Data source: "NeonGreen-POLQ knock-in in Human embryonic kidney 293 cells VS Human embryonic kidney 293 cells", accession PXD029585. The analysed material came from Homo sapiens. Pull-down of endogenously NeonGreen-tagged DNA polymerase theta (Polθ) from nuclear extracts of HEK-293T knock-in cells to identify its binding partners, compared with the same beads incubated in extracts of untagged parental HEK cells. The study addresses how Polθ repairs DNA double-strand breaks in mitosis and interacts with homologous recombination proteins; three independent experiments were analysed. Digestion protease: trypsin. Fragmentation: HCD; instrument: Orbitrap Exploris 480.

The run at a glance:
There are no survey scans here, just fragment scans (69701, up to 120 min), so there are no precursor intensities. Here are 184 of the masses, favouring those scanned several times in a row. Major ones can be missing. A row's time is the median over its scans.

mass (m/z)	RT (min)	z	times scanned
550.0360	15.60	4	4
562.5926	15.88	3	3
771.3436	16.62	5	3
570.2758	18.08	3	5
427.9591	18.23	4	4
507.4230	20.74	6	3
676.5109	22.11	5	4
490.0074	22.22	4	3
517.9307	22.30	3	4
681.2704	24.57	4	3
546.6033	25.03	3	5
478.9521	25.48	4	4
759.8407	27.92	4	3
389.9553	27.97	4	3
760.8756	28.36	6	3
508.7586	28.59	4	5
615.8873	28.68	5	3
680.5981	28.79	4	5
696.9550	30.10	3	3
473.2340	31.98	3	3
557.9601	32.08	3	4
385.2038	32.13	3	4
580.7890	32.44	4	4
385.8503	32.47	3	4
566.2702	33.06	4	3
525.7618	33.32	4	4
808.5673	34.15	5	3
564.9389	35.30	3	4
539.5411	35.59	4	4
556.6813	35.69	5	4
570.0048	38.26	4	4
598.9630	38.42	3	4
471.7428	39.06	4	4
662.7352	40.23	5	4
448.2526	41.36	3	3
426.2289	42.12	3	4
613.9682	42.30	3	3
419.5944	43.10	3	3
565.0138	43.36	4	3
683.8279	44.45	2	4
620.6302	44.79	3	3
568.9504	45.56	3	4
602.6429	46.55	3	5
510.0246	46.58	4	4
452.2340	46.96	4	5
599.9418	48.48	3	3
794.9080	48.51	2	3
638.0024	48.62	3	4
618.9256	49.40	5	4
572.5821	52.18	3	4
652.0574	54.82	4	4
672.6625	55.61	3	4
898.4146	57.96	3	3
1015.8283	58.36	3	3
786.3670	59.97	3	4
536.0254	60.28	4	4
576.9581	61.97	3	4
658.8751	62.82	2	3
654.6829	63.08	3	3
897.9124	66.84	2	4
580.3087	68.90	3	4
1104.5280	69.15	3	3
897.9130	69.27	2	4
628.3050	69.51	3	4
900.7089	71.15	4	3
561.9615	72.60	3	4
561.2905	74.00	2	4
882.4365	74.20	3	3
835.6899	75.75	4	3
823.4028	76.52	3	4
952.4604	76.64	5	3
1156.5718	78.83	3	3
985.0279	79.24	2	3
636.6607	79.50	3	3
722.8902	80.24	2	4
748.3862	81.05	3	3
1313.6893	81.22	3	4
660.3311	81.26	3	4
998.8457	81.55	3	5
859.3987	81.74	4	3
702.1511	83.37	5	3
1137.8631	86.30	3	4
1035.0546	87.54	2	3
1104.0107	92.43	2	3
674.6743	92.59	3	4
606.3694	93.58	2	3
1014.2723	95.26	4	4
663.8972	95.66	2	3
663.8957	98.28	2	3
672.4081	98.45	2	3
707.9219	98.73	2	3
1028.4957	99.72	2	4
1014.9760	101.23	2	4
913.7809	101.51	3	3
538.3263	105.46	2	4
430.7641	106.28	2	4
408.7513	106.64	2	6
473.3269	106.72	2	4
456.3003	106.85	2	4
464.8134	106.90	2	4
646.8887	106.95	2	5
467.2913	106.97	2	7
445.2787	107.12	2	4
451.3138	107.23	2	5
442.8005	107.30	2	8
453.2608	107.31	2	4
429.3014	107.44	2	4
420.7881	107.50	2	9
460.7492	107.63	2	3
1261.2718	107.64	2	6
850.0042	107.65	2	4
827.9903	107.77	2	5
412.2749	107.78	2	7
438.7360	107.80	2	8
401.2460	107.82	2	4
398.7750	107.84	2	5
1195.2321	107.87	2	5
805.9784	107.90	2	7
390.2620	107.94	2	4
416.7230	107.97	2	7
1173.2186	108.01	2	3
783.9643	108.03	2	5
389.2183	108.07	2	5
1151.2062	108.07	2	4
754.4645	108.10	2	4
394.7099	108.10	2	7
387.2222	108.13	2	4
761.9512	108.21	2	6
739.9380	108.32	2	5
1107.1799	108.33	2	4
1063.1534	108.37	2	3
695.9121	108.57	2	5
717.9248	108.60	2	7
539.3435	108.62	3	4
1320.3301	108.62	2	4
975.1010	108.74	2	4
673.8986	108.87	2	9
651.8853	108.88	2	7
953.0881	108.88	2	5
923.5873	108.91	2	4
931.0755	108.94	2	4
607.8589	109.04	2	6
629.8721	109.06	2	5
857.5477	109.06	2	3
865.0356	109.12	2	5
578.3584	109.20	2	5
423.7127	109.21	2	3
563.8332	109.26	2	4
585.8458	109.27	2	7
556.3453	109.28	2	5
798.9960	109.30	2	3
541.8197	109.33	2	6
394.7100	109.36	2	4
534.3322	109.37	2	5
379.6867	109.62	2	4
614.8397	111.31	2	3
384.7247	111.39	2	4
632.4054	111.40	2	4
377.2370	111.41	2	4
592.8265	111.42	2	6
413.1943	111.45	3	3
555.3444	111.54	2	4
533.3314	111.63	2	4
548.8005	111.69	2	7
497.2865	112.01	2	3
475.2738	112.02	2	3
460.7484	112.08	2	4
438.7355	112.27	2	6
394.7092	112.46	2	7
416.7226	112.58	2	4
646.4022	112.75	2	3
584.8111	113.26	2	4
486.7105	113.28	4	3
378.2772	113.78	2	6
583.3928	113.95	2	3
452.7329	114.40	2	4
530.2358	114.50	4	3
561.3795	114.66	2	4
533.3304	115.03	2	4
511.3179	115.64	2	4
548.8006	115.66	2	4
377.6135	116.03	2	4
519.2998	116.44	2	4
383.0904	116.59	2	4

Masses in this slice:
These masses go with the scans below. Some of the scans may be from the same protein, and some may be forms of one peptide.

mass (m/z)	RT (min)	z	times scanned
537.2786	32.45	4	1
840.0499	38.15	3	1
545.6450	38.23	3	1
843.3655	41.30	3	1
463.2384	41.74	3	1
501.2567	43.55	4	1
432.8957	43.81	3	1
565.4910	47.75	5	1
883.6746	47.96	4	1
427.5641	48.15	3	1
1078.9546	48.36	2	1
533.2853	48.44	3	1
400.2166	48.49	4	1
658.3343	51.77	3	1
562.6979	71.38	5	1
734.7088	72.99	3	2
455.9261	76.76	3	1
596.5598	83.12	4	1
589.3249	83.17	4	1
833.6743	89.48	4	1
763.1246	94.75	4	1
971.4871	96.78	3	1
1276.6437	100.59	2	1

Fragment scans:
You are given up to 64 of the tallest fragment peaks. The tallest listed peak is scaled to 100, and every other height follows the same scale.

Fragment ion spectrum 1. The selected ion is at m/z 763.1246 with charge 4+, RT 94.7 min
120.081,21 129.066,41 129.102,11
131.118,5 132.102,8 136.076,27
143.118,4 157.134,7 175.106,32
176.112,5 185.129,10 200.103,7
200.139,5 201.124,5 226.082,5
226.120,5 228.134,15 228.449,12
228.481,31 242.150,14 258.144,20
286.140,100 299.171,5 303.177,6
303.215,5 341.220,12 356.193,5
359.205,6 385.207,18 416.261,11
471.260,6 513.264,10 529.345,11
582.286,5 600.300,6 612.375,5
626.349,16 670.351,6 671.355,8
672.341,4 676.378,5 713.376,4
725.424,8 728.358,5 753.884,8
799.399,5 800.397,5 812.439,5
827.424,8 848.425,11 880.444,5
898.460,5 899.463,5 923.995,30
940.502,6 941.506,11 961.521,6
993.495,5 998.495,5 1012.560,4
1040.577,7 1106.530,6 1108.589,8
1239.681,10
Assigned peaks:
imm(Y) 136.08
a2 157.13
b2 185.13
y3 303.18
b7++ 385.21
y4 416.26
y5 529.35
y6 676.38
b8-H2O 880.44
b8 898.46
b8 iso1 899.46
Best match: LAEPTEKEYDWLQHLANDGYM[Oxidation]LLAGR
P(correct): 90%
From: Midasin (MDN1, Q9NU22)

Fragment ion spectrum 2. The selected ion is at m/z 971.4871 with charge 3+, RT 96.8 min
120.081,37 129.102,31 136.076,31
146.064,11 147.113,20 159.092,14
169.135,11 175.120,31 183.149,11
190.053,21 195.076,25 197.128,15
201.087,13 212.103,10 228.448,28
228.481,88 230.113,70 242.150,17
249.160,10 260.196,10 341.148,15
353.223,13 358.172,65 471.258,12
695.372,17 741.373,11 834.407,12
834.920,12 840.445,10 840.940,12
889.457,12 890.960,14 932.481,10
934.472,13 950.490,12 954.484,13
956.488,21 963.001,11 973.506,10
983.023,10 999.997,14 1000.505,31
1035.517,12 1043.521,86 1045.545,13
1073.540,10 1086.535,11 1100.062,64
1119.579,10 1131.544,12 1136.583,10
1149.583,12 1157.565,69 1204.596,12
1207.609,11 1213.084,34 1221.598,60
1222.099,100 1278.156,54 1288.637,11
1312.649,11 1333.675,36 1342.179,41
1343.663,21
Assigned peaks:
imm(F) 120.08
imm(W) 159.09
y1 175.12
int AE 201.09
b2-H2O 212.10
b2 230.11
int QL 242.15
b3-NH3 341.15
b3 358.17
b4 471.26
y13++ 741.37
y14++ 834.41
y15++ 890.96
y8-NH3 934.47
y16++ 956.49
y17++ 1000.00
y17++ iso1 1000.51
y18++ 1043.52
y19++ 1100.06
y20++ 1157.57
y21-NH3++ 1213.08
y21++ 1221.60
y21++ iso1 1222.10
y22++ 1278.16
y23-NH3++ 1333.68
y23++ 1342.18
Best match: TQQLQDISSMLWTNMAISSVAEFRR
P(correct): 99%
From: Midasin (MDN1, Q9NU22)

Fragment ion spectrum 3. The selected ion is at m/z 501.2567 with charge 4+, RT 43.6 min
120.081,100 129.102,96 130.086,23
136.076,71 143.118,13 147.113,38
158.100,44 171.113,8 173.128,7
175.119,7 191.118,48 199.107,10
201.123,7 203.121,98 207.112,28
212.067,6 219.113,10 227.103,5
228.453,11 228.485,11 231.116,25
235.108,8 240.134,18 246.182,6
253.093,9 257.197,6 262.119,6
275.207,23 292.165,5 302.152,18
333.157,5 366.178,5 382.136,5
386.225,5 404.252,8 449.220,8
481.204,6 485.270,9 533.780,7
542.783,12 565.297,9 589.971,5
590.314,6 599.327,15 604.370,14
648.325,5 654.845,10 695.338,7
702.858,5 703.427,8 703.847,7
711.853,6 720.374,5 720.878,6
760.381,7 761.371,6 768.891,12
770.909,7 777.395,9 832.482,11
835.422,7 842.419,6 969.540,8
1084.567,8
Assigned peaks:
imm(F) 120.08
y1-H2O 129.10
y1-NH3 130.09
int VA-CO 143.12
y1 147.11
int VA 171.11
int VT-CO 173.13
int AF-CO 191.12
int VT 201.12
a2 203.12
int AF 219.11
b2 231.12
int DH 253.09
y2-H2O 257.20
int FN 262.12
y2 275.21
b3 302.15
int AFN 333.16
int IDH 366.18
int DHE 382.14
y3 404.25
b4 449.22
int DHEV 481.20
y8++ 485.27
y9-H2O++ 533.78
y9++ 542.78
y10-H2O++ 590.31
y10++ 599.33
y5 604.37
y11-NH3++ 654.85
y6 703.43
y12-NH3++ 711.85
y12++ 720.37
y12++ iso1 720.88
y13-NH3++ 768.89
y13++ 777.40
y7 832.48
y14-NH3++ 842.42
y8 969.54
y9 1084.57
Best match: MVAFNNQIDHEVTVEKK
P(correct): 99%
From: Midasin (MDN1, Q9NU22)

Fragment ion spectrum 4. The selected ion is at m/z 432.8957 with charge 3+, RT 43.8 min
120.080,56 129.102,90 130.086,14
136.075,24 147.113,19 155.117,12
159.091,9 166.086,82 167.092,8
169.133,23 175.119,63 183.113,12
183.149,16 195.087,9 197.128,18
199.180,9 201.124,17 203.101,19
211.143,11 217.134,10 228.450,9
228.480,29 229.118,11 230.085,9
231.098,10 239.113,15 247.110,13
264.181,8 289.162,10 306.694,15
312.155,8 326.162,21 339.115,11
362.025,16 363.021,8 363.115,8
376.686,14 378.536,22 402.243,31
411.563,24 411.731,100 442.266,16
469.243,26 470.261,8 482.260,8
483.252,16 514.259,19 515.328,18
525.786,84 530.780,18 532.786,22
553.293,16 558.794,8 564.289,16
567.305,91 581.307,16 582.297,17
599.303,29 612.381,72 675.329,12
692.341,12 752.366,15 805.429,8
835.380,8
Assigned peaks:
imm(Y) 136.08
y1 175.12
b2-CH4SO 183.11
b2 247.11
precursor-CH4SO+++ 411.56
y6++ 411.73
y7++ 469.24
int LDLQ 470.26
y8++ 525.79
y4-NH3 564.29
y9-CH4SO++ 567.31
y4 581.31
y9++ 599.30
y5-NH3 692.34
y6-NH3 805.43
Best match: VM[Oxidation]LDLQSYRR
P(correct): 99%
From: Midasin (MDN1, Q9NU22)
Further peaks fit a co-eluting peptide: LKEALQPLINR (3+), giving y2 289.16, y3 402.24, b4 442.27, y4 515.33, y5 612.38

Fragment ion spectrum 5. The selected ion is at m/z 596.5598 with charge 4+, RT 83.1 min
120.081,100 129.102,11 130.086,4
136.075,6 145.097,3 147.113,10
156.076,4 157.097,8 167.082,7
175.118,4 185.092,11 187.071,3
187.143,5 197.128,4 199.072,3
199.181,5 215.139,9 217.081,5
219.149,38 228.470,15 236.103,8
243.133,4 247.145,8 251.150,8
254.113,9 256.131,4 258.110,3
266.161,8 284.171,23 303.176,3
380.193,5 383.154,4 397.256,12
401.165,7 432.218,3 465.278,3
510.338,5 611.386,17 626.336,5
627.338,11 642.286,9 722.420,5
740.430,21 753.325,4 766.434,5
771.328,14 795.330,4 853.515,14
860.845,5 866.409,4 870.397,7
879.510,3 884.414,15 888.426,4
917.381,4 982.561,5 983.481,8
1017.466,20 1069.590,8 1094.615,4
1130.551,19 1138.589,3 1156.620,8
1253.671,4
Assigned peaks:
imm(F) 120.08
y1-H2O 129.10
y1-NH3 130.09
y1 147.11
int PS-CO 157.10
int PS-H2O 167.08
int PS 185.09
int TI-CO 187.14
int TI-H2O 197.13
int SE-H2O 199.07
int TI 215.14
int SE 217.08
a2 219.15
int EL 243.13
b2 247.15
int LH 251.15
y2-H2O 266.16
y2 284.17
int ELH 380.19
y3 397.26
int PSSE 401.17
int TILH 465.28
y4 510.34
y5 611.39
b5 626.34
y11++ 627.34
y6-H2O 722.42
y6 740.43
y7 853.52
b7 888.43
y8 982.56
b8 1017.47
y9 1069.59
b9 1130.55
y10 1156.62
y11 1253.67
Best match: FVELHFDELPSSELETILHK
P(correct): 99%
From: Midasin (MDN1, Q9NU22)

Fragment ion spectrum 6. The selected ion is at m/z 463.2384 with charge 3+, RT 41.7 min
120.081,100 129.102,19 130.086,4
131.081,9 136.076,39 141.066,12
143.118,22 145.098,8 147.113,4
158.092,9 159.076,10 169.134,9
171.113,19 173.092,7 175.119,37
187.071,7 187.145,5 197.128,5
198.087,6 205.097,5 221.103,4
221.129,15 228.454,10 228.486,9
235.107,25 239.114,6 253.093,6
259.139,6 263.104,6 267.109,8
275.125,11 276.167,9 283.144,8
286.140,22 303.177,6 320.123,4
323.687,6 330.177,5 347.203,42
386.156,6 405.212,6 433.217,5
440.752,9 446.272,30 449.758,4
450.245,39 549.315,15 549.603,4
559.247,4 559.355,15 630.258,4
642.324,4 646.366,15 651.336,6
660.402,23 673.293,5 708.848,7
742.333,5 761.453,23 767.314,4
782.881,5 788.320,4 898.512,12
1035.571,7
Assigned peaks:
imm(F) 120.08
imm(Y) 136.08
y1-NH3 158.09
y1 175.12
a2 283.14
y2 303.18
y5++ 323.69
y3-NH3 433.22
y3 450.25
y4 549.32
y5 646.37
b6 742.33
Best match: YFKDTSPVFQR
P(correct): 99%
From: Midasin (MDN1, Q9NU22)
Further peaks fit a co-eluting peptide: VADFGSATFDHEHHTTIVATR (5+), giving b2 171.11, y2 276.17, b3 286.14, y3 347.20, y4 446.27, y5 559.36, y6 660.40, y7 761.45, y8 898.51, y9 1035.57

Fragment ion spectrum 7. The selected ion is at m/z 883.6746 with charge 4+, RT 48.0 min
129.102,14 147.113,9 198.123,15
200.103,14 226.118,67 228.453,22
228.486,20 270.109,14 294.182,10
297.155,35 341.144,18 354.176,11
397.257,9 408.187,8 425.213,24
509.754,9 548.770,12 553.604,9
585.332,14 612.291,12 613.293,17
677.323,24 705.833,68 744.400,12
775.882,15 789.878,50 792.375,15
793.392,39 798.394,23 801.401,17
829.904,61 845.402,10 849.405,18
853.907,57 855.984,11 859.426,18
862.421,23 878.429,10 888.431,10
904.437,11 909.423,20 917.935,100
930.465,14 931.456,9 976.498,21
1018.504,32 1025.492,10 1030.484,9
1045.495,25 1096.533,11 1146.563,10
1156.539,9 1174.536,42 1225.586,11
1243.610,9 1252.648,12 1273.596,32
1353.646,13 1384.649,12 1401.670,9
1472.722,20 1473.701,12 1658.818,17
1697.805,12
Assigned peaks:
y1-H2O 129.10
y1 147.11
int QP-CO 198.12
int AQ 200.10
int QP 226.12
int PAQ 297.16
int QQP 354.18
y3 397.26
y11+++ 425.21
b10++ 548.77
b5 585.33
b17+++ 612.29
b11++ 613.29
b12++ 677.32
b13++ 705.83
y6 744.40
b15++ 789.88
y14-NH3++ 792.38
b7 801.40
b16-NH3++ 845.40
y15++ 849.41
b16++ 853.91
y7 859.43
b8 888.43
y16-H2O++ 904.44
b17-NH3++ 909.42
b17++ 917.94
y8 930.47
b9 1025.49
b19++ 1030.48
y9 1045.50
b10 1096.53
y10-H2O 1156.54
y10 1174.54
b11 1225.59
y11 1273.60
b12 1353.65
y12-NH3 1384.65
y12 1401.67
y13 1472.72
y15 1697.81
Best match: LRTVDTDSHAEQGPAQQPQAQVEDADAFEHIK
P(correct): 99%
From: Midasin (MDN1, Q9NU22)

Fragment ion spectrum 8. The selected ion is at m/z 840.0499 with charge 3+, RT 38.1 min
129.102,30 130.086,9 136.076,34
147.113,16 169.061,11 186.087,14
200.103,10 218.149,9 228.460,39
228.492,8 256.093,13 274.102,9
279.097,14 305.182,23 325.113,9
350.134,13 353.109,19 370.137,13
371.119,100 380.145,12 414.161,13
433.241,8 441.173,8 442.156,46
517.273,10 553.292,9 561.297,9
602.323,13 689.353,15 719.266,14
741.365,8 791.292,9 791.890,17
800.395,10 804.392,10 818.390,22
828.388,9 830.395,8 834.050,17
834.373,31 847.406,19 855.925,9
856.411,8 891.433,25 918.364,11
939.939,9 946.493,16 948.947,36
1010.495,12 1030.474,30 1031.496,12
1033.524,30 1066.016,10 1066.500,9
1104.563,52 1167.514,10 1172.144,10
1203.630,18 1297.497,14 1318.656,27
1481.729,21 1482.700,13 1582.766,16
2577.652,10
Assigned peaks:
y1-H2O 129.10
y1-NH3 130.09
imm(Y) 136.08
y1 147.11
b2-NH3 169.06
b2 186.09
int AQ 200.10
y2 218.15
b3-NH3 256.09
int SDA 274.10
int YD 279.10
y3 305.18
int DAY 350.13
b4-H2O 370.14
b4-NH3 371.12
int TYD 380.15
y4 433.24
b5-H2O 441.17
b5-NH3 442.16
y9++ 517.27
y5 561.30
y11++ 602.32
y6 689.35
b7-H2O 719.27
y13++ 741.37
b8-NH3 791.29
y14++ 791.89
y7-H2O 800.40
y7 818.39
precursor-H2O+++ 834.05
precursor-NH3+++ 834.37
y15-NH3++ 847.41
y15++ 855.93
y16++ 891.43
b9-H2O 918.36
y17-H2O++ 939.94
y8 946.49
y17++ 948.95
y18++ 1030.47
y9 1033.52
y10 1104.56
y11 1203.63
b12-H2O 1297.50
y12 1318.66
y13 1481.73
y14 1582.77
Best match: QGSDAYDAQTYDVASKEQQQSAK
P(correct): 99%
From: Midasin (MDN1, Q9NU22)

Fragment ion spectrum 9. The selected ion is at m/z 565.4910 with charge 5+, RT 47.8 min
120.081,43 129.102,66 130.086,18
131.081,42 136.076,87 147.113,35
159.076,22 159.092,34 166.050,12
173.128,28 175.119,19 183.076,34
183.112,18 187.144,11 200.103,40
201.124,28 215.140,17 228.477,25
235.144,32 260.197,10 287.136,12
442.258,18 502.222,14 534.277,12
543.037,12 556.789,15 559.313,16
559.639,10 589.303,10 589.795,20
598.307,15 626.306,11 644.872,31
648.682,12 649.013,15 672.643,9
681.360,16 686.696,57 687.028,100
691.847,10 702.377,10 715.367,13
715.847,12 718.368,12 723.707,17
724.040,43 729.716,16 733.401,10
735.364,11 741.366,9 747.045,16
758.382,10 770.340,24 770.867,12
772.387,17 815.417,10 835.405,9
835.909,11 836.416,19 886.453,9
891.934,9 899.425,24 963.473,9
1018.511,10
Assigned peaks:
imm(F) 120.08
y1-H2O 129.10
y1-NH3 130.09
a2 131.08
y1 147.11
b2 159.08
imm(W) 159.09
b3 287.14
y8++ 534.28
y9-H2O++ 589.30
y9-NH3++ 589.80
y9++ 598.31
y18+++ 747.05
y14++ 899.43
y15++ 963.47
Best match: SAQVAQSLLKEEASWQQSHHQFRK
P(correct): 90%
From: Midasin (MDN1, Q9NU22)

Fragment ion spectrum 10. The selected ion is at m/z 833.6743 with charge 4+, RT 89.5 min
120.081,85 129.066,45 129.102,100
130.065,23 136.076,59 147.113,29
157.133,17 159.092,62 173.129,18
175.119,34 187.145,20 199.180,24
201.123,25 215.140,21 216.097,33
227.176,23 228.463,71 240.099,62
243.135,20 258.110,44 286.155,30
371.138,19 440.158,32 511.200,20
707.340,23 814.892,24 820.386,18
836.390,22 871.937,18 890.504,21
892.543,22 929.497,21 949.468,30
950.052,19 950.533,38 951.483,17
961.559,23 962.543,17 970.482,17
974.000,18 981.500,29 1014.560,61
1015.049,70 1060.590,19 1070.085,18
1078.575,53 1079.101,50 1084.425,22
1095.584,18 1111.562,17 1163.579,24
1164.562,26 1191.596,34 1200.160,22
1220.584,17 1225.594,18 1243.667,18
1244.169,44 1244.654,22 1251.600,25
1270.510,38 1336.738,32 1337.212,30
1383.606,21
Assigned peaks:
y1-H2O 129.10
y1 147.11
imm(W) 159.09
b2-H2O 240.10
b2 258.11
b3-H2O 371.14
y7 890.50
y15++ 892.54
y16++ 950.05
y8 961.56
y17++ 1014.56
y18-NH3++ 1070.09
y18++ 1078.58
y20++ 1200.16
y21++ 1243.67
y21++ iso1 1244.17
Best match: EQMSALGESGWQEDINRLQVVASQWTLKK
P(correct): 90%
From: Midasin (MDN1, Q9NU22)

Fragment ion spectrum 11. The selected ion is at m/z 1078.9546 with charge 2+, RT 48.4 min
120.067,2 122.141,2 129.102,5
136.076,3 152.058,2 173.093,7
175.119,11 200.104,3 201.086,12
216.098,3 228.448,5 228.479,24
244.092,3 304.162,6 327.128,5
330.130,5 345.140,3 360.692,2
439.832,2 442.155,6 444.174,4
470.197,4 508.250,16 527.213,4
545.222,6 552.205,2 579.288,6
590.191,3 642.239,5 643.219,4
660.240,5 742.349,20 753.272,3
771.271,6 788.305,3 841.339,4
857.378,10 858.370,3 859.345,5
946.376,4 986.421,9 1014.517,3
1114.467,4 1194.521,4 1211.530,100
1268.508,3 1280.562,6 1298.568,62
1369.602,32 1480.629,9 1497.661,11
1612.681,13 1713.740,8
Assigned peaks:
imm(Y) 136.08
a2 173.09
y1 175.12
int QA 200.10
b2 201.09
int NT 216.10
int EN 244.09
y2 304.16
int ENT-H2O 327.13
b3 330.13
int ENT 345.14
b4 444.17
y4 508.25
b5-H2O 527.21
b5 545.22
y5 579.29
b6-H2O 642.24
b6-NH3 643.22
b6 660.24
y6 742.35
b7-NH3 771.27
b7 788.31
b8-H2O 841.34
y7 857.38
b8 859.35
b9 946.38
y8 986.42
y9 1114.47
y10-NH3 1194.52
y10 1211.53
y11-H2O 1280.56
y11 1298.57
y12 1369.60
y13-NH3 1480.63
y13 1497.66
y14 1612.68
y15 1713.74
Best match: AEENTDQASPQEDYAGFER
P(correct): 99%
From: Midasin (MDN1, Q9NU22)

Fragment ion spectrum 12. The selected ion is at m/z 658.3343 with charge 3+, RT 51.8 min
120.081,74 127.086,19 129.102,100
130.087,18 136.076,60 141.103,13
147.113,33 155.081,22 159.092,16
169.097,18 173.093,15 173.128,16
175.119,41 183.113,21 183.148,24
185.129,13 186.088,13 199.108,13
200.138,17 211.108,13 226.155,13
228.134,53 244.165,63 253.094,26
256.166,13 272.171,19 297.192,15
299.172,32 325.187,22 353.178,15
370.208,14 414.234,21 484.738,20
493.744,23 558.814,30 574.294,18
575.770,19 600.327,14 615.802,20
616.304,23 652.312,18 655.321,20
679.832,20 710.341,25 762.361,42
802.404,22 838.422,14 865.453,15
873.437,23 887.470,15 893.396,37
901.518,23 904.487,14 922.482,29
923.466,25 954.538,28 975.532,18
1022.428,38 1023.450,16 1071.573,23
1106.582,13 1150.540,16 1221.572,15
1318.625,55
Assigned peaks:
y1 175.12
a2 200.14
b2-NH3 211.11
b2 228.13
int AAL 256.17
int PAK 297.19
b3 299.17
b4 370.21
y5 574.29
y10++ 575.77
y13++ 710.34
y7 762.36
y15++ 802.40
y17++ 873.44
y8 893.40
y9 1022.43
y10 1150.54
y11 1221.57
y12 1318.63
Best match: LNAALATPAKEMGMGNVER
P(correct): 99%
From: Midasin (MDN1, Q9NU22)

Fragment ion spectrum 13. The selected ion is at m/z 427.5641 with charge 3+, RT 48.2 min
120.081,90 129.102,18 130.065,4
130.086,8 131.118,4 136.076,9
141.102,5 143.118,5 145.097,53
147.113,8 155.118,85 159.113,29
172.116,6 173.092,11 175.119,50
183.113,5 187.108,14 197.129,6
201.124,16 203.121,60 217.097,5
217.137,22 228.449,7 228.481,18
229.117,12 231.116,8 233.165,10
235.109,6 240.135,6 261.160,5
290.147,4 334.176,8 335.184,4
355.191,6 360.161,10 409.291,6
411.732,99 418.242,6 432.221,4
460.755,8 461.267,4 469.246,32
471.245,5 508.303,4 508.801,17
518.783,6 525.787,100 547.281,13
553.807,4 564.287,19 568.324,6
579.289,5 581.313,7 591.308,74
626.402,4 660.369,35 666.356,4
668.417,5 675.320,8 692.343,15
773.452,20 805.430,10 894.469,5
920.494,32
Relative to scan 4, this peptide measures about 15.99 Da lighter. Shared peaks include scan 4's y1, y4, y6++, y7++ and y8++. Shifted by that mass, divided by the ion's charge: scan 4's b2 to 231.12, y9++ to 591.31.
Assigned peaks:
imm(Y) 136.08
y1 175.12
int LD-CO 201.12
a2 203.12
int LD 229.12
b2 231.12
y5++ 355.19
int MLD 360.16
y6++ 411.73
y7++ 469.25
y8++ 525.79
y4-NH3 564.29
y4 581.31
y9++ 591.31
y5-NH3 692.34
y6-NH3 805.43
Best match: VMLDLQSYRR
P(correct): 99%
From: Midasin (MDN1, Q9NU22)
Further peaks fit a co-eluting peptide: TASVFLLEKDR (3+), giving b2 173.09, y2 290.15, y3 418.24, y4 547.28, y5 660.37, y6 773.45

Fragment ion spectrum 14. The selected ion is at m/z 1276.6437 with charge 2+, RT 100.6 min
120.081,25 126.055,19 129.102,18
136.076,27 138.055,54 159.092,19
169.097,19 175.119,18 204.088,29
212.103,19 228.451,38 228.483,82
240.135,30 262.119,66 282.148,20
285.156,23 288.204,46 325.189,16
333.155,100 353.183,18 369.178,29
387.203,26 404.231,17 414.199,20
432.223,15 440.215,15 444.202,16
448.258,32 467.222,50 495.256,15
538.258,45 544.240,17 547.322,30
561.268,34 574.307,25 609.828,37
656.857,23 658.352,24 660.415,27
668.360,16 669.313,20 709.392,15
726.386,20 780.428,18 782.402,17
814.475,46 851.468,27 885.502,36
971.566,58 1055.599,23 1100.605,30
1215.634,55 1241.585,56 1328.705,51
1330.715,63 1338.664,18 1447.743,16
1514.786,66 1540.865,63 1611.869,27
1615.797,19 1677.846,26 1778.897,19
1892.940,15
Assigned peaks:
imm(F) 120.08
y1-H2O 129.10
imm(Y) 136.08
imm(W) 159.09
b2 262.12
int NAV 285.16
b3 333.16
a4 404.23
int NAVE 414.20
b4 432.22
y4 448.26
b5-NH3 544.24
y5 547.32
b5 561.27
y6 660.42
y9 971.57
y10 1100.61
y11 1215.63
y12 1328.71
y13 1514.79
y14 1677.85
y15 1778.90
y16 1892.94
Best match: FNAVEVNTYWIDEPDVLVMAVK
P(correct): 99%
From: Midasin (MDN1, Q9NU22)

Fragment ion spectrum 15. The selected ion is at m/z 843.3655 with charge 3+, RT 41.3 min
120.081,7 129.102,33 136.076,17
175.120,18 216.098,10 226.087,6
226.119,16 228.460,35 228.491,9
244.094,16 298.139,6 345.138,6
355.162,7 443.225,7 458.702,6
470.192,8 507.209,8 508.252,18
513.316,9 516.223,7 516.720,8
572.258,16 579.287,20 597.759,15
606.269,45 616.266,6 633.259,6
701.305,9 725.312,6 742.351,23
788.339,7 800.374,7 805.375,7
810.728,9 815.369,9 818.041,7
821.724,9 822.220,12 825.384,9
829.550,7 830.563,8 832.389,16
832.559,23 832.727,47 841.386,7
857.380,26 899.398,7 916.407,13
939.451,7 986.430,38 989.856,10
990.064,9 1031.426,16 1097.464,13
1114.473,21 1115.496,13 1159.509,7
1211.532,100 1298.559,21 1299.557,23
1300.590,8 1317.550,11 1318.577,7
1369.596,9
Relative to scan 11, this peptide measures about 371.18 Da heavier. Recurring here: scan 11's y5, y6, y7, y8, y9, y10, y11 and y12. Moved by the same mass: scan 11's b2 to 572.26 (b5 here), b3 to 701.31 (b6 here), b4 to 815.37 (b7 here), b5 to 916.41 (b8 here), b6 to 1031.43 (b9 here).
Assigned peaks:
imm(F) 120.08
imm(Y) 136.08
y1 175.12
a2 216.10
y3++ 226.12
b2 244.09
int ENT 345.14
b3-NH3 355.16
b4 443.23
b8++ 458.70
b9-H2O++ 507.21
y4 508.25
b9++ 516.22
b9++ iso1 516.72
b5 572.26
y5 579.29
y10-NH3++ 597.76
y10++ 606.27
b6 701.31
y6-NH3 725.31
y6 742.35
b7 815.37
y7 857.38
b8 916.41
y8 986.43
b9 1031.43
y9-NH3 1097.46
y9 1114.47
b10 1159.51
y10 1211.53
y11 1298.56
b12-H2O 1299.56
b12 1317.55
y12 1369.60
Best match: NEKAEENTDQASPQEDYAGFER
P(correct): 99%
From: Midasin (MDN1, Q9NU22)

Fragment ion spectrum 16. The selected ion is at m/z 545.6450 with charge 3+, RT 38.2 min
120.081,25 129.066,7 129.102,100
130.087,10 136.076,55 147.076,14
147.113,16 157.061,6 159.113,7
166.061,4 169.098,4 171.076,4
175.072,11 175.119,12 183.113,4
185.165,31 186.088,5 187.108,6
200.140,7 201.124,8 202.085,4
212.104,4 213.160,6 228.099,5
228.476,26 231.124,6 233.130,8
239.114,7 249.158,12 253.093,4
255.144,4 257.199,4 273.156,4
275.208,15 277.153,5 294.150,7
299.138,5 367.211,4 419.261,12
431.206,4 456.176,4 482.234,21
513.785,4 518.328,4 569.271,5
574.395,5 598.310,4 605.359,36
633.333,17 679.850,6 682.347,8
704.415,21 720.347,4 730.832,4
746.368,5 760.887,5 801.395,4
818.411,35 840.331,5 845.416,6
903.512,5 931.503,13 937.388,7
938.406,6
Assigned peaks:
b2-NH3++ 120.08
y1-H2O 129.10
y1-NH3 130.09
y1 147.11
int GSK-H2O 255.14
y2-H2O 257.20
int GSK 273.16
y2 275.21
y4 419.26
y5 518.33
y6 605.36
b5 633.33
b7-NH3 801.40
b7 818.41
b8 931.50
Best match: RVFTEANLVSVGSKK
P(correct): 99%
From: Midasin (MDN1, Q9NU22)

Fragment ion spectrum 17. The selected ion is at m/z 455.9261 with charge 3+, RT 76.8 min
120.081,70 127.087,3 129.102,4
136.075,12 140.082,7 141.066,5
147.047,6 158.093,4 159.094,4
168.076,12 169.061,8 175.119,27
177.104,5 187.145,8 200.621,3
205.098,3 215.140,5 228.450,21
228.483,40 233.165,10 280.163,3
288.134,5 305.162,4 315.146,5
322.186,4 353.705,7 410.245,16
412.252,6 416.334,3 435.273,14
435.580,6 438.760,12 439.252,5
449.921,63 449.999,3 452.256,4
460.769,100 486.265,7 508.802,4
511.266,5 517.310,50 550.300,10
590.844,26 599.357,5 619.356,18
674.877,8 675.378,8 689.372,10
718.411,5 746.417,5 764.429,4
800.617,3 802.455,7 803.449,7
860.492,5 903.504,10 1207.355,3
Assigned peaks:
imm(F) 120.08
a2 158.09
b2-H2O 168.08
b2-NH3 169.06
y1 175.12
int GF-CO 177.10
int IT-CO 187.15
int GF 205.10
int IT 215.14
a3 305.16
b3-H2O 315.15
y2 322.19
y5++ 353.71
y6++ 410.25
y3 435.27
precursor-H2O+++ 449.92
y7-NH3++ 452.26
y7++ 460.77
int TLRD 486.27
y8-NH3++ 508.80
y8++ 517.31
y4 550.30
y9++ 590.84
y10++ 619.36
y5-NH3 689.37
y6-NH3 802.46
y7-NH3 903.50
Best match: QGFITLRDLFR
P(correct): 99%
From: Midasin (MDN1, Q9NU22)

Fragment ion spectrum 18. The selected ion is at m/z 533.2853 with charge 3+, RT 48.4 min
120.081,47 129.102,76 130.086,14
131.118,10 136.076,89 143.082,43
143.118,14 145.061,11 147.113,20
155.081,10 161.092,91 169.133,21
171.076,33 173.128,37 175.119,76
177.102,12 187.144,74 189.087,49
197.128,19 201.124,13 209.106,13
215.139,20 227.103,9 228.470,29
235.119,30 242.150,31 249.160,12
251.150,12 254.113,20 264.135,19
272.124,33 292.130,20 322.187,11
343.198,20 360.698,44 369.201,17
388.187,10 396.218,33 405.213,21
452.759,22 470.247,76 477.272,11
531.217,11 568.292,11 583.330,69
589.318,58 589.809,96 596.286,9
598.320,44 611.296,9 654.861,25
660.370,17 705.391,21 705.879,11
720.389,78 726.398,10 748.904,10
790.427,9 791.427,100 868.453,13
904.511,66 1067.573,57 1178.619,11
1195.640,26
Assigned peaks:
imm(Y) 136.08
a2 161.09
b2-H2O 171.08
y1 175.12
int TI-CO 187.14
b2 189.09
int TI-H2O 197.13
int TI 215.14
int IQ 242.15
int HI 251.15
int QY-CO 264.14
b3-H2O 272.12
int QY 292.13
int LAH 322.19
int TIQ 343.20
y6++ 360.70
y3 369.20
y7++ 396.22
int IQY 405.21
y8++ 452.76
y4 470.25
y5 583.33
y10-H2O++ 589.32
y10-NH3++ 589.81
y10++ 598.32
y11++ 654.86
y12++ 705.39
y6 720.39
y13++ 748.90
y7 791.43
y8 904.51
y9 1067.57
y10 1195.64
Best match: TSTIQYLAHITGHR
P(correct): 99%
From: Midasin (MDN1, Q9NU22)

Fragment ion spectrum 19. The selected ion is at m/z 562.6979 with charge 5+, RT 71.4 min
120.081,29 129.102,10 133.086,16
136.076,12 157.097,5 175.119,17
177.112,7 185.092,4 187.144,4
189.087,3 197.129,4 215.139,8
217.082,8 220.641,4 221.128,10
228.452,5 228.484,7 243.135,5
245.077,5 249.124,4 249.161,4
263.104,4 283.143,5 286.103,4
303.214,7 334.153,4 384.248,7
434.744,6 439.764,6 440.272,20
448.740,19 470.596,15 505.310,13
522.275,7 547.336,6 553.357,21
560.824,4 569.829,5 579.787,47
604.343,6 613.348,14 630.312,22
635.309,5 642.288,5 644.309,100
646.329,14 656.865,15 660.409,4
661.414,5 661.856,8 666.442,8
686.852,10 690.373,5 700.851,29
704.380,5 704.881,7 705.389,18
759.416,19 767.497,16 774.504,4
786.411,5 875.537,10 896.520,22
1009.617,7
Assigned peaks:
imm(F) 120.08
int PS-CO 157.10
y1 175.12
int PS 185.09
int TI-CO 187.14
int SE-CO 189.09
int TI-H2O 197.13
int TI 215.14
int SE 217.08
y3++ 220.64
int EL 243.14
int DE 245.08
int FD 263.10
y2 303.21
y6++ 384.25
y7-H2O++ 439.76
y3 440.27
b7++ 448.74
y12+++ 470.60
y8++ 505.31
b8++ 522.28
y4 553.36
y9-H2O++ 560.82
y9++ 569.83
b9++ 579.79
y10-H2O++ 604.34
y10++ 613.35
b10-H2O++ 635.31
b10++ 644.31
b5 646.33
y11++ 656.87
y5 666.44
b11++ 700.85
y12++ 705.39
b6 759.42
y8 1009.62
Best match: NRFVELHFDELPSSELETILHKR
P(correct): 99%
From: Midasin (MDN1, Q9NU22)

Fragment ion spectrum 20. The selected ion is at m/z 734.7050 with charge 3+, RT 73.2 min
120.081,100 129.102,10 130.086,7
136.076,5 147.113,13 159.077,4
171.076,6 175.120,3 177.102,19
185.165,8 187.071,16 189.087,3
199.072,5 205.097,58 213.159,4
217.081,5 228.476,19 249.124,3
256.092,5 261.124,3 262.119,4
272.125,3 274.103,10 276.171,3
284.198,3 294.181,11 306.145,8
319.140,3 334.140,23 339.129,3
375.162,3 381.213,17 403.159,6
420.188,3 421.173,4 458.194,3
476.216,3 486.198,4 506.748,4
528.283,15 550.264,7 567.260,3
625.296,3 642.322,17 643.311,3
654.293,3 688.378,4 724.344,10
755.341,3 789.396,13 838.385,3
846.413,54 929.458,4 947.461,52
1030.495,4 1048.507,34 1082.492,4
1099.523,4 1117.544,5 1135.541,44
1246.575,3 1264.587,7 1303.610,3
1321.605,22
Assigned peaks:
imm(F) 120.08
imm(Y) 136.08
y1 175.12
a2 185.17
b2 213.16
y2 276.17
b3 284.20
y6 724.34
y7 838.39
Best match: VIAVFKDVFGSNSNPYMGTR
P(correct): 90%
From: Midasin (MDN1, Q9NU22)
Further peaks fit a co-eluting peptide: FGESTTGFNFSFK (2+), giving y1 147.11, b2 205.10, y2 294.18, b3 334.14, y3 381.21, b4 421.17, y4 528.28, y5 642.32, y6 789.40, y7 846.41, y8 947.46, y9 1048.51, y10 1135.54, y11 1264.59, y12 1321.61

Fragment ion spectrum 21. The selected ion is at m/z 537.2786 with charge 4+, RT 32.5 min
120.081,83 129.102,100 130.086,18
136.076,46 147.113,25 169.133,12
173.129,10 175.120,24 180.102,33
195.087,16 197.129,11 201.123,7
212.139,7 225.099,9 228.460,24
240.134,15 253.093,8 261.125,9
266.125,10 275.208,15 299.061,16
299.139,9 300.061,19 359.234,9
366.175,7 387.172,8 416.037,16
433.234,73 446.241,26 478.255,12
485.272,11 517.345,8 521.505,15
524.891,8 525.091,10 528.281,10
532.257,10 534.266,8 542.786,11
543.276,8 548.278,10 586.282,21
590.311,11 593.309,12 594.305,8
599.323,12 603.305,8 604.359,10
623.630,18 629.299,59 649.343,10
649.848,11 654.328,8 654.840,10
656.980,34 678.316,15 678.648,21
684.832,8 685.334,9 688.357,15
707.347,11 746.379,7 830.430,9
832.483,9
Relative to scan 3, the neutral mass is about 144.09 Da heavier. Shared peaks include scan 3's y1, y2, y5, y7, y8++, y9++ and y10++. Shifted by that mass: scan 3's b3 to 446.24 (b4 here), b4 to 593.31 (b5 here).
Assigned peaks:
imm(F) 120.08
y1-H2O 129.10
y1-NH3 130.09
y1 147.11
b2-CH4SO 212.14
y2 275.21
int IDH 366.18
b4 446.24
y8++ 485.27
y9-NH3++ 534.27
y9++ 542.79
y10-H2O++ 590.31
b5 593.31
y10++ 599.32
y5 604.36
y11-NH3++ 654.84
b6 707.35
y7 832.48
Best match: KM[Oxidation]VAFNNQIDHEVTVEKK
P(correct): 99%
From: Midasin (MDN1, Q9NU22)

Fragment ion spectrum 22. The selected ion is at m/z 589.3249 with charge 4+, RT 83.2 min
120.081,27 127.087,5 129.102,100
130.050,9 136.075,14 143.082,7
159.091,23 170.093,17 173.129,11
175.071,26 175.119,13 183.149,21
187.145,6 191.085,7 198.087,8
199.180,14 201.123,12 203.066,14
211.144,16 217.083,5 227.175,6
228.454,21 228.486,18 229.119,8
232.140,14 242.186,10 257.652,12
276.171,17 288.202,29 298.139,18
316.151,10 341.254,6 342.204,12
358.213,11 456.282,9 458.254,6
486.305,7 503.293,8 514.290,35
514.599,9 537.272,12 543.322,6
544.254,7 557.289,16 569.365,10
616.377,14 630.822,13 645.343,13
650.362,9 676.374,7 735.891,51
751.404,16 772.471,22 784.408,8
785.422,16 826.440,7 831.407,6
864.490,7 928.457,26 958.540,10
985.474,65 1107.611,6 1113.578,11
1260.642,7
Assigned peaks:
imm(F) 120.08
int SI-CO 173.13
a2 175.07
y1 175.12
int PI-CO 183.15
int IL-CO 199.18
int SI 201.12
b2 203.07
int PI 211.14
int IL 227.18
int LD 229.12
int IK 242.19
y4++ 257.65
int FK 276.17
y2 288.20
b3-H2O 298.14
b3 316.15
int IKV 341.25
int ILD 342.20
int PIF 358.21
int DIKV 456.28
int PIFK 486.31
b5 544.25
y10++ 557.29
y11++ 630.82
y5 645.34
y13++ 735.89
y14++ 785.42
y7 831.41
y8 928.46
y9 985.47
y10 1113.58
y11 1260.64
Best match: DSILDIKVPIFKGPGEMPEIR
P(correct): 99%
From: Midasin (MDN1, Q9NU22)

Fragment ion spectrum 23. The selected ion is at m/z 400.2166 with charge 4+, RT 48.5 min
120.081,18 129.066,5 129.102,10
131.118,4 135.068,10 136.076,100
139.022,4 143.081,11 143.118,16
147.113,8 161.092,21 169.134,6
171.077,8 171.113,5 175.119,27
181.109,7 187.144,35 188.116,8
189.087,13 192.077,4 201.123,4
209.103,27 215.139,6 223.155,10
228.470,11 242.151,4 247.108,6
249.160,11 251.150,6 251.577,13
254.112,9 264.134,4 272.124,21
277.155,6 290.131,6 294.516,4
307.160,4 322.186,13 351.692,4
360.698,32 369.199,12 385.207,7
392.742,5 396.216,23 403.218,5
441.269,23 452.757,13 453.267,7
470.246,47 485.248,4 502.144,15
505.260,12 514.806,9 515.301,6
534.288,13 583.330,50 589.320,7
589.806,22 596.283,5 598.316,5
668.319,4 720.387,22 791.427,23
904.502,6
The same neutral mass as scan 18, at another charge and at about the same time. The peaks in common include that scan's y5, y6, y6++, y7, y7++, y8, y8++ and y10++.
Assigned peaks:
imm(Y) 136.08
a2 161.09
b2-H2O 171.08
y1 175.12
int AH-CO 181.11
int TI-CO 187.14
b2 189.09
int AH 209.10
int TI 215.14
int HI-CO 223.16
int IQ 242.15
int YL-CO 249.16
int HI 251.15
b3-H2O 272.12
int YL 277.16
b3 290.13
int LAH 322.19
y6-H2O++ 351.69
y6++ 360.70
y3 369.20
b4-H2O 385.21
y7++ 396.22
b4 403.22
y8++ 452.76
y4 470.25
int YLAH 485.25
y9++ 534.29
y5 583.33
y10-NH3++ 589.81
y10++ 598.32
y6 720.39
y7 791.43
y8 904.50
Best match: TSTIQYLAHITGHR
P(correct): 99%
From: Midasin (MDN1, Q9NU22)

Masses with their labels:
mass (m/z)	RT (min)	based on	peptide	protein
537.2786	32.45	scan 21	KM[Oxidation]VAFNNQIDHEVTVEKK	MDN1
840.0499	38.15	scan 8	QGSDAYDAQTYDVASKEQQQSAK	MDN1
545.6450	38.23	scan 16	RVFTEANLVSVGSKK	MDN1
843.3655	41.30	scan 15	NEKAEENTDQASPQEDYAGFER	MDN1
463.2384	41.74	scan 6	YFKDTSPVFQR	MDN1
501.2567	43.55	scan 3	MVAFNNQIDHEVTVEKK	MDN1
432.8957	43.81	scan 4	VM[Oxidation]LDLQSYRR	MDN1
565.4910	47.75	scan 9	SAQVAQSLLKEEASWQQSHHQFRK	MDN1
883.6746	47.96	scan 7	LRTVDTDSHAEQGPAQQPQAQVEDADAFEHIK	MDN1
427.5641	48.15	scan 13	VMLDLQSYRR	MDN1
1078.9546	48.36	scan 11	AEENTDQASPQEDYAGFER	MDN1
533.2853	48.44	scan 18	TSTIQYLAHITGHR	MDN1
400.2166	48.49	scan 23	TSTIQYLAHITGHR	MDN1
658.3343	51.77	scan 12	LNAALATPAKEMGMGNVER	MDN1
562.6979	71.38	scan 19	NRFVELHFDELPSSELETILHKR	MDN1
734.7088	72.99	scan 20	VIAVFKDVFGSNSNPYMGTR	MDN1
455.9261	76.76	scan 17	QGFITLRDLFR	MDN1
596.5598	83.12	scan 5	FVELHFDELPSSELETILHK	MDN1
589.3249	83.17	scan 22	DSILDIKVPIFKGPGEMPEIR	MDN1
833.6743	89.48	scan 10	EQMSALGESGWQEDINRLQVVASQWTLKK	MDN1
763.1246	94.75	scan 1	LAEPTEKEYDWLQHLANDGYM[Oxidation]LLAGR	MDN1
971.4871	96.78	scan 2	TQQLQDISSMLWTNMAISSVAEFRR	MDN1
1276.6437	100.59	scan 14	FNAVEVNTYWIDEPDVLVMAVK	MDN1

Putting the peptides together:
- Scans 1, 2, 3, 4, 5, 6, 7, 8, 9, 10, 11, 12, 13, 14, 15, 16, 17, 18, 19, 20, 21, 22 and 23: 21 peptides of Midasin (MDN1, Q9NU22). These scans cover residues 115-125, 684-697, 1213-1235, 1249-1258, 1267-1277, 1284-1309, 1919-1936, 1990-2009, 2500-2521, 2643-2657, 2831-2859, 3105-3129, 3361-3384, 4206-4224, 4527-4548, 5121-5175 and 5535-5555 of its 5596 residues.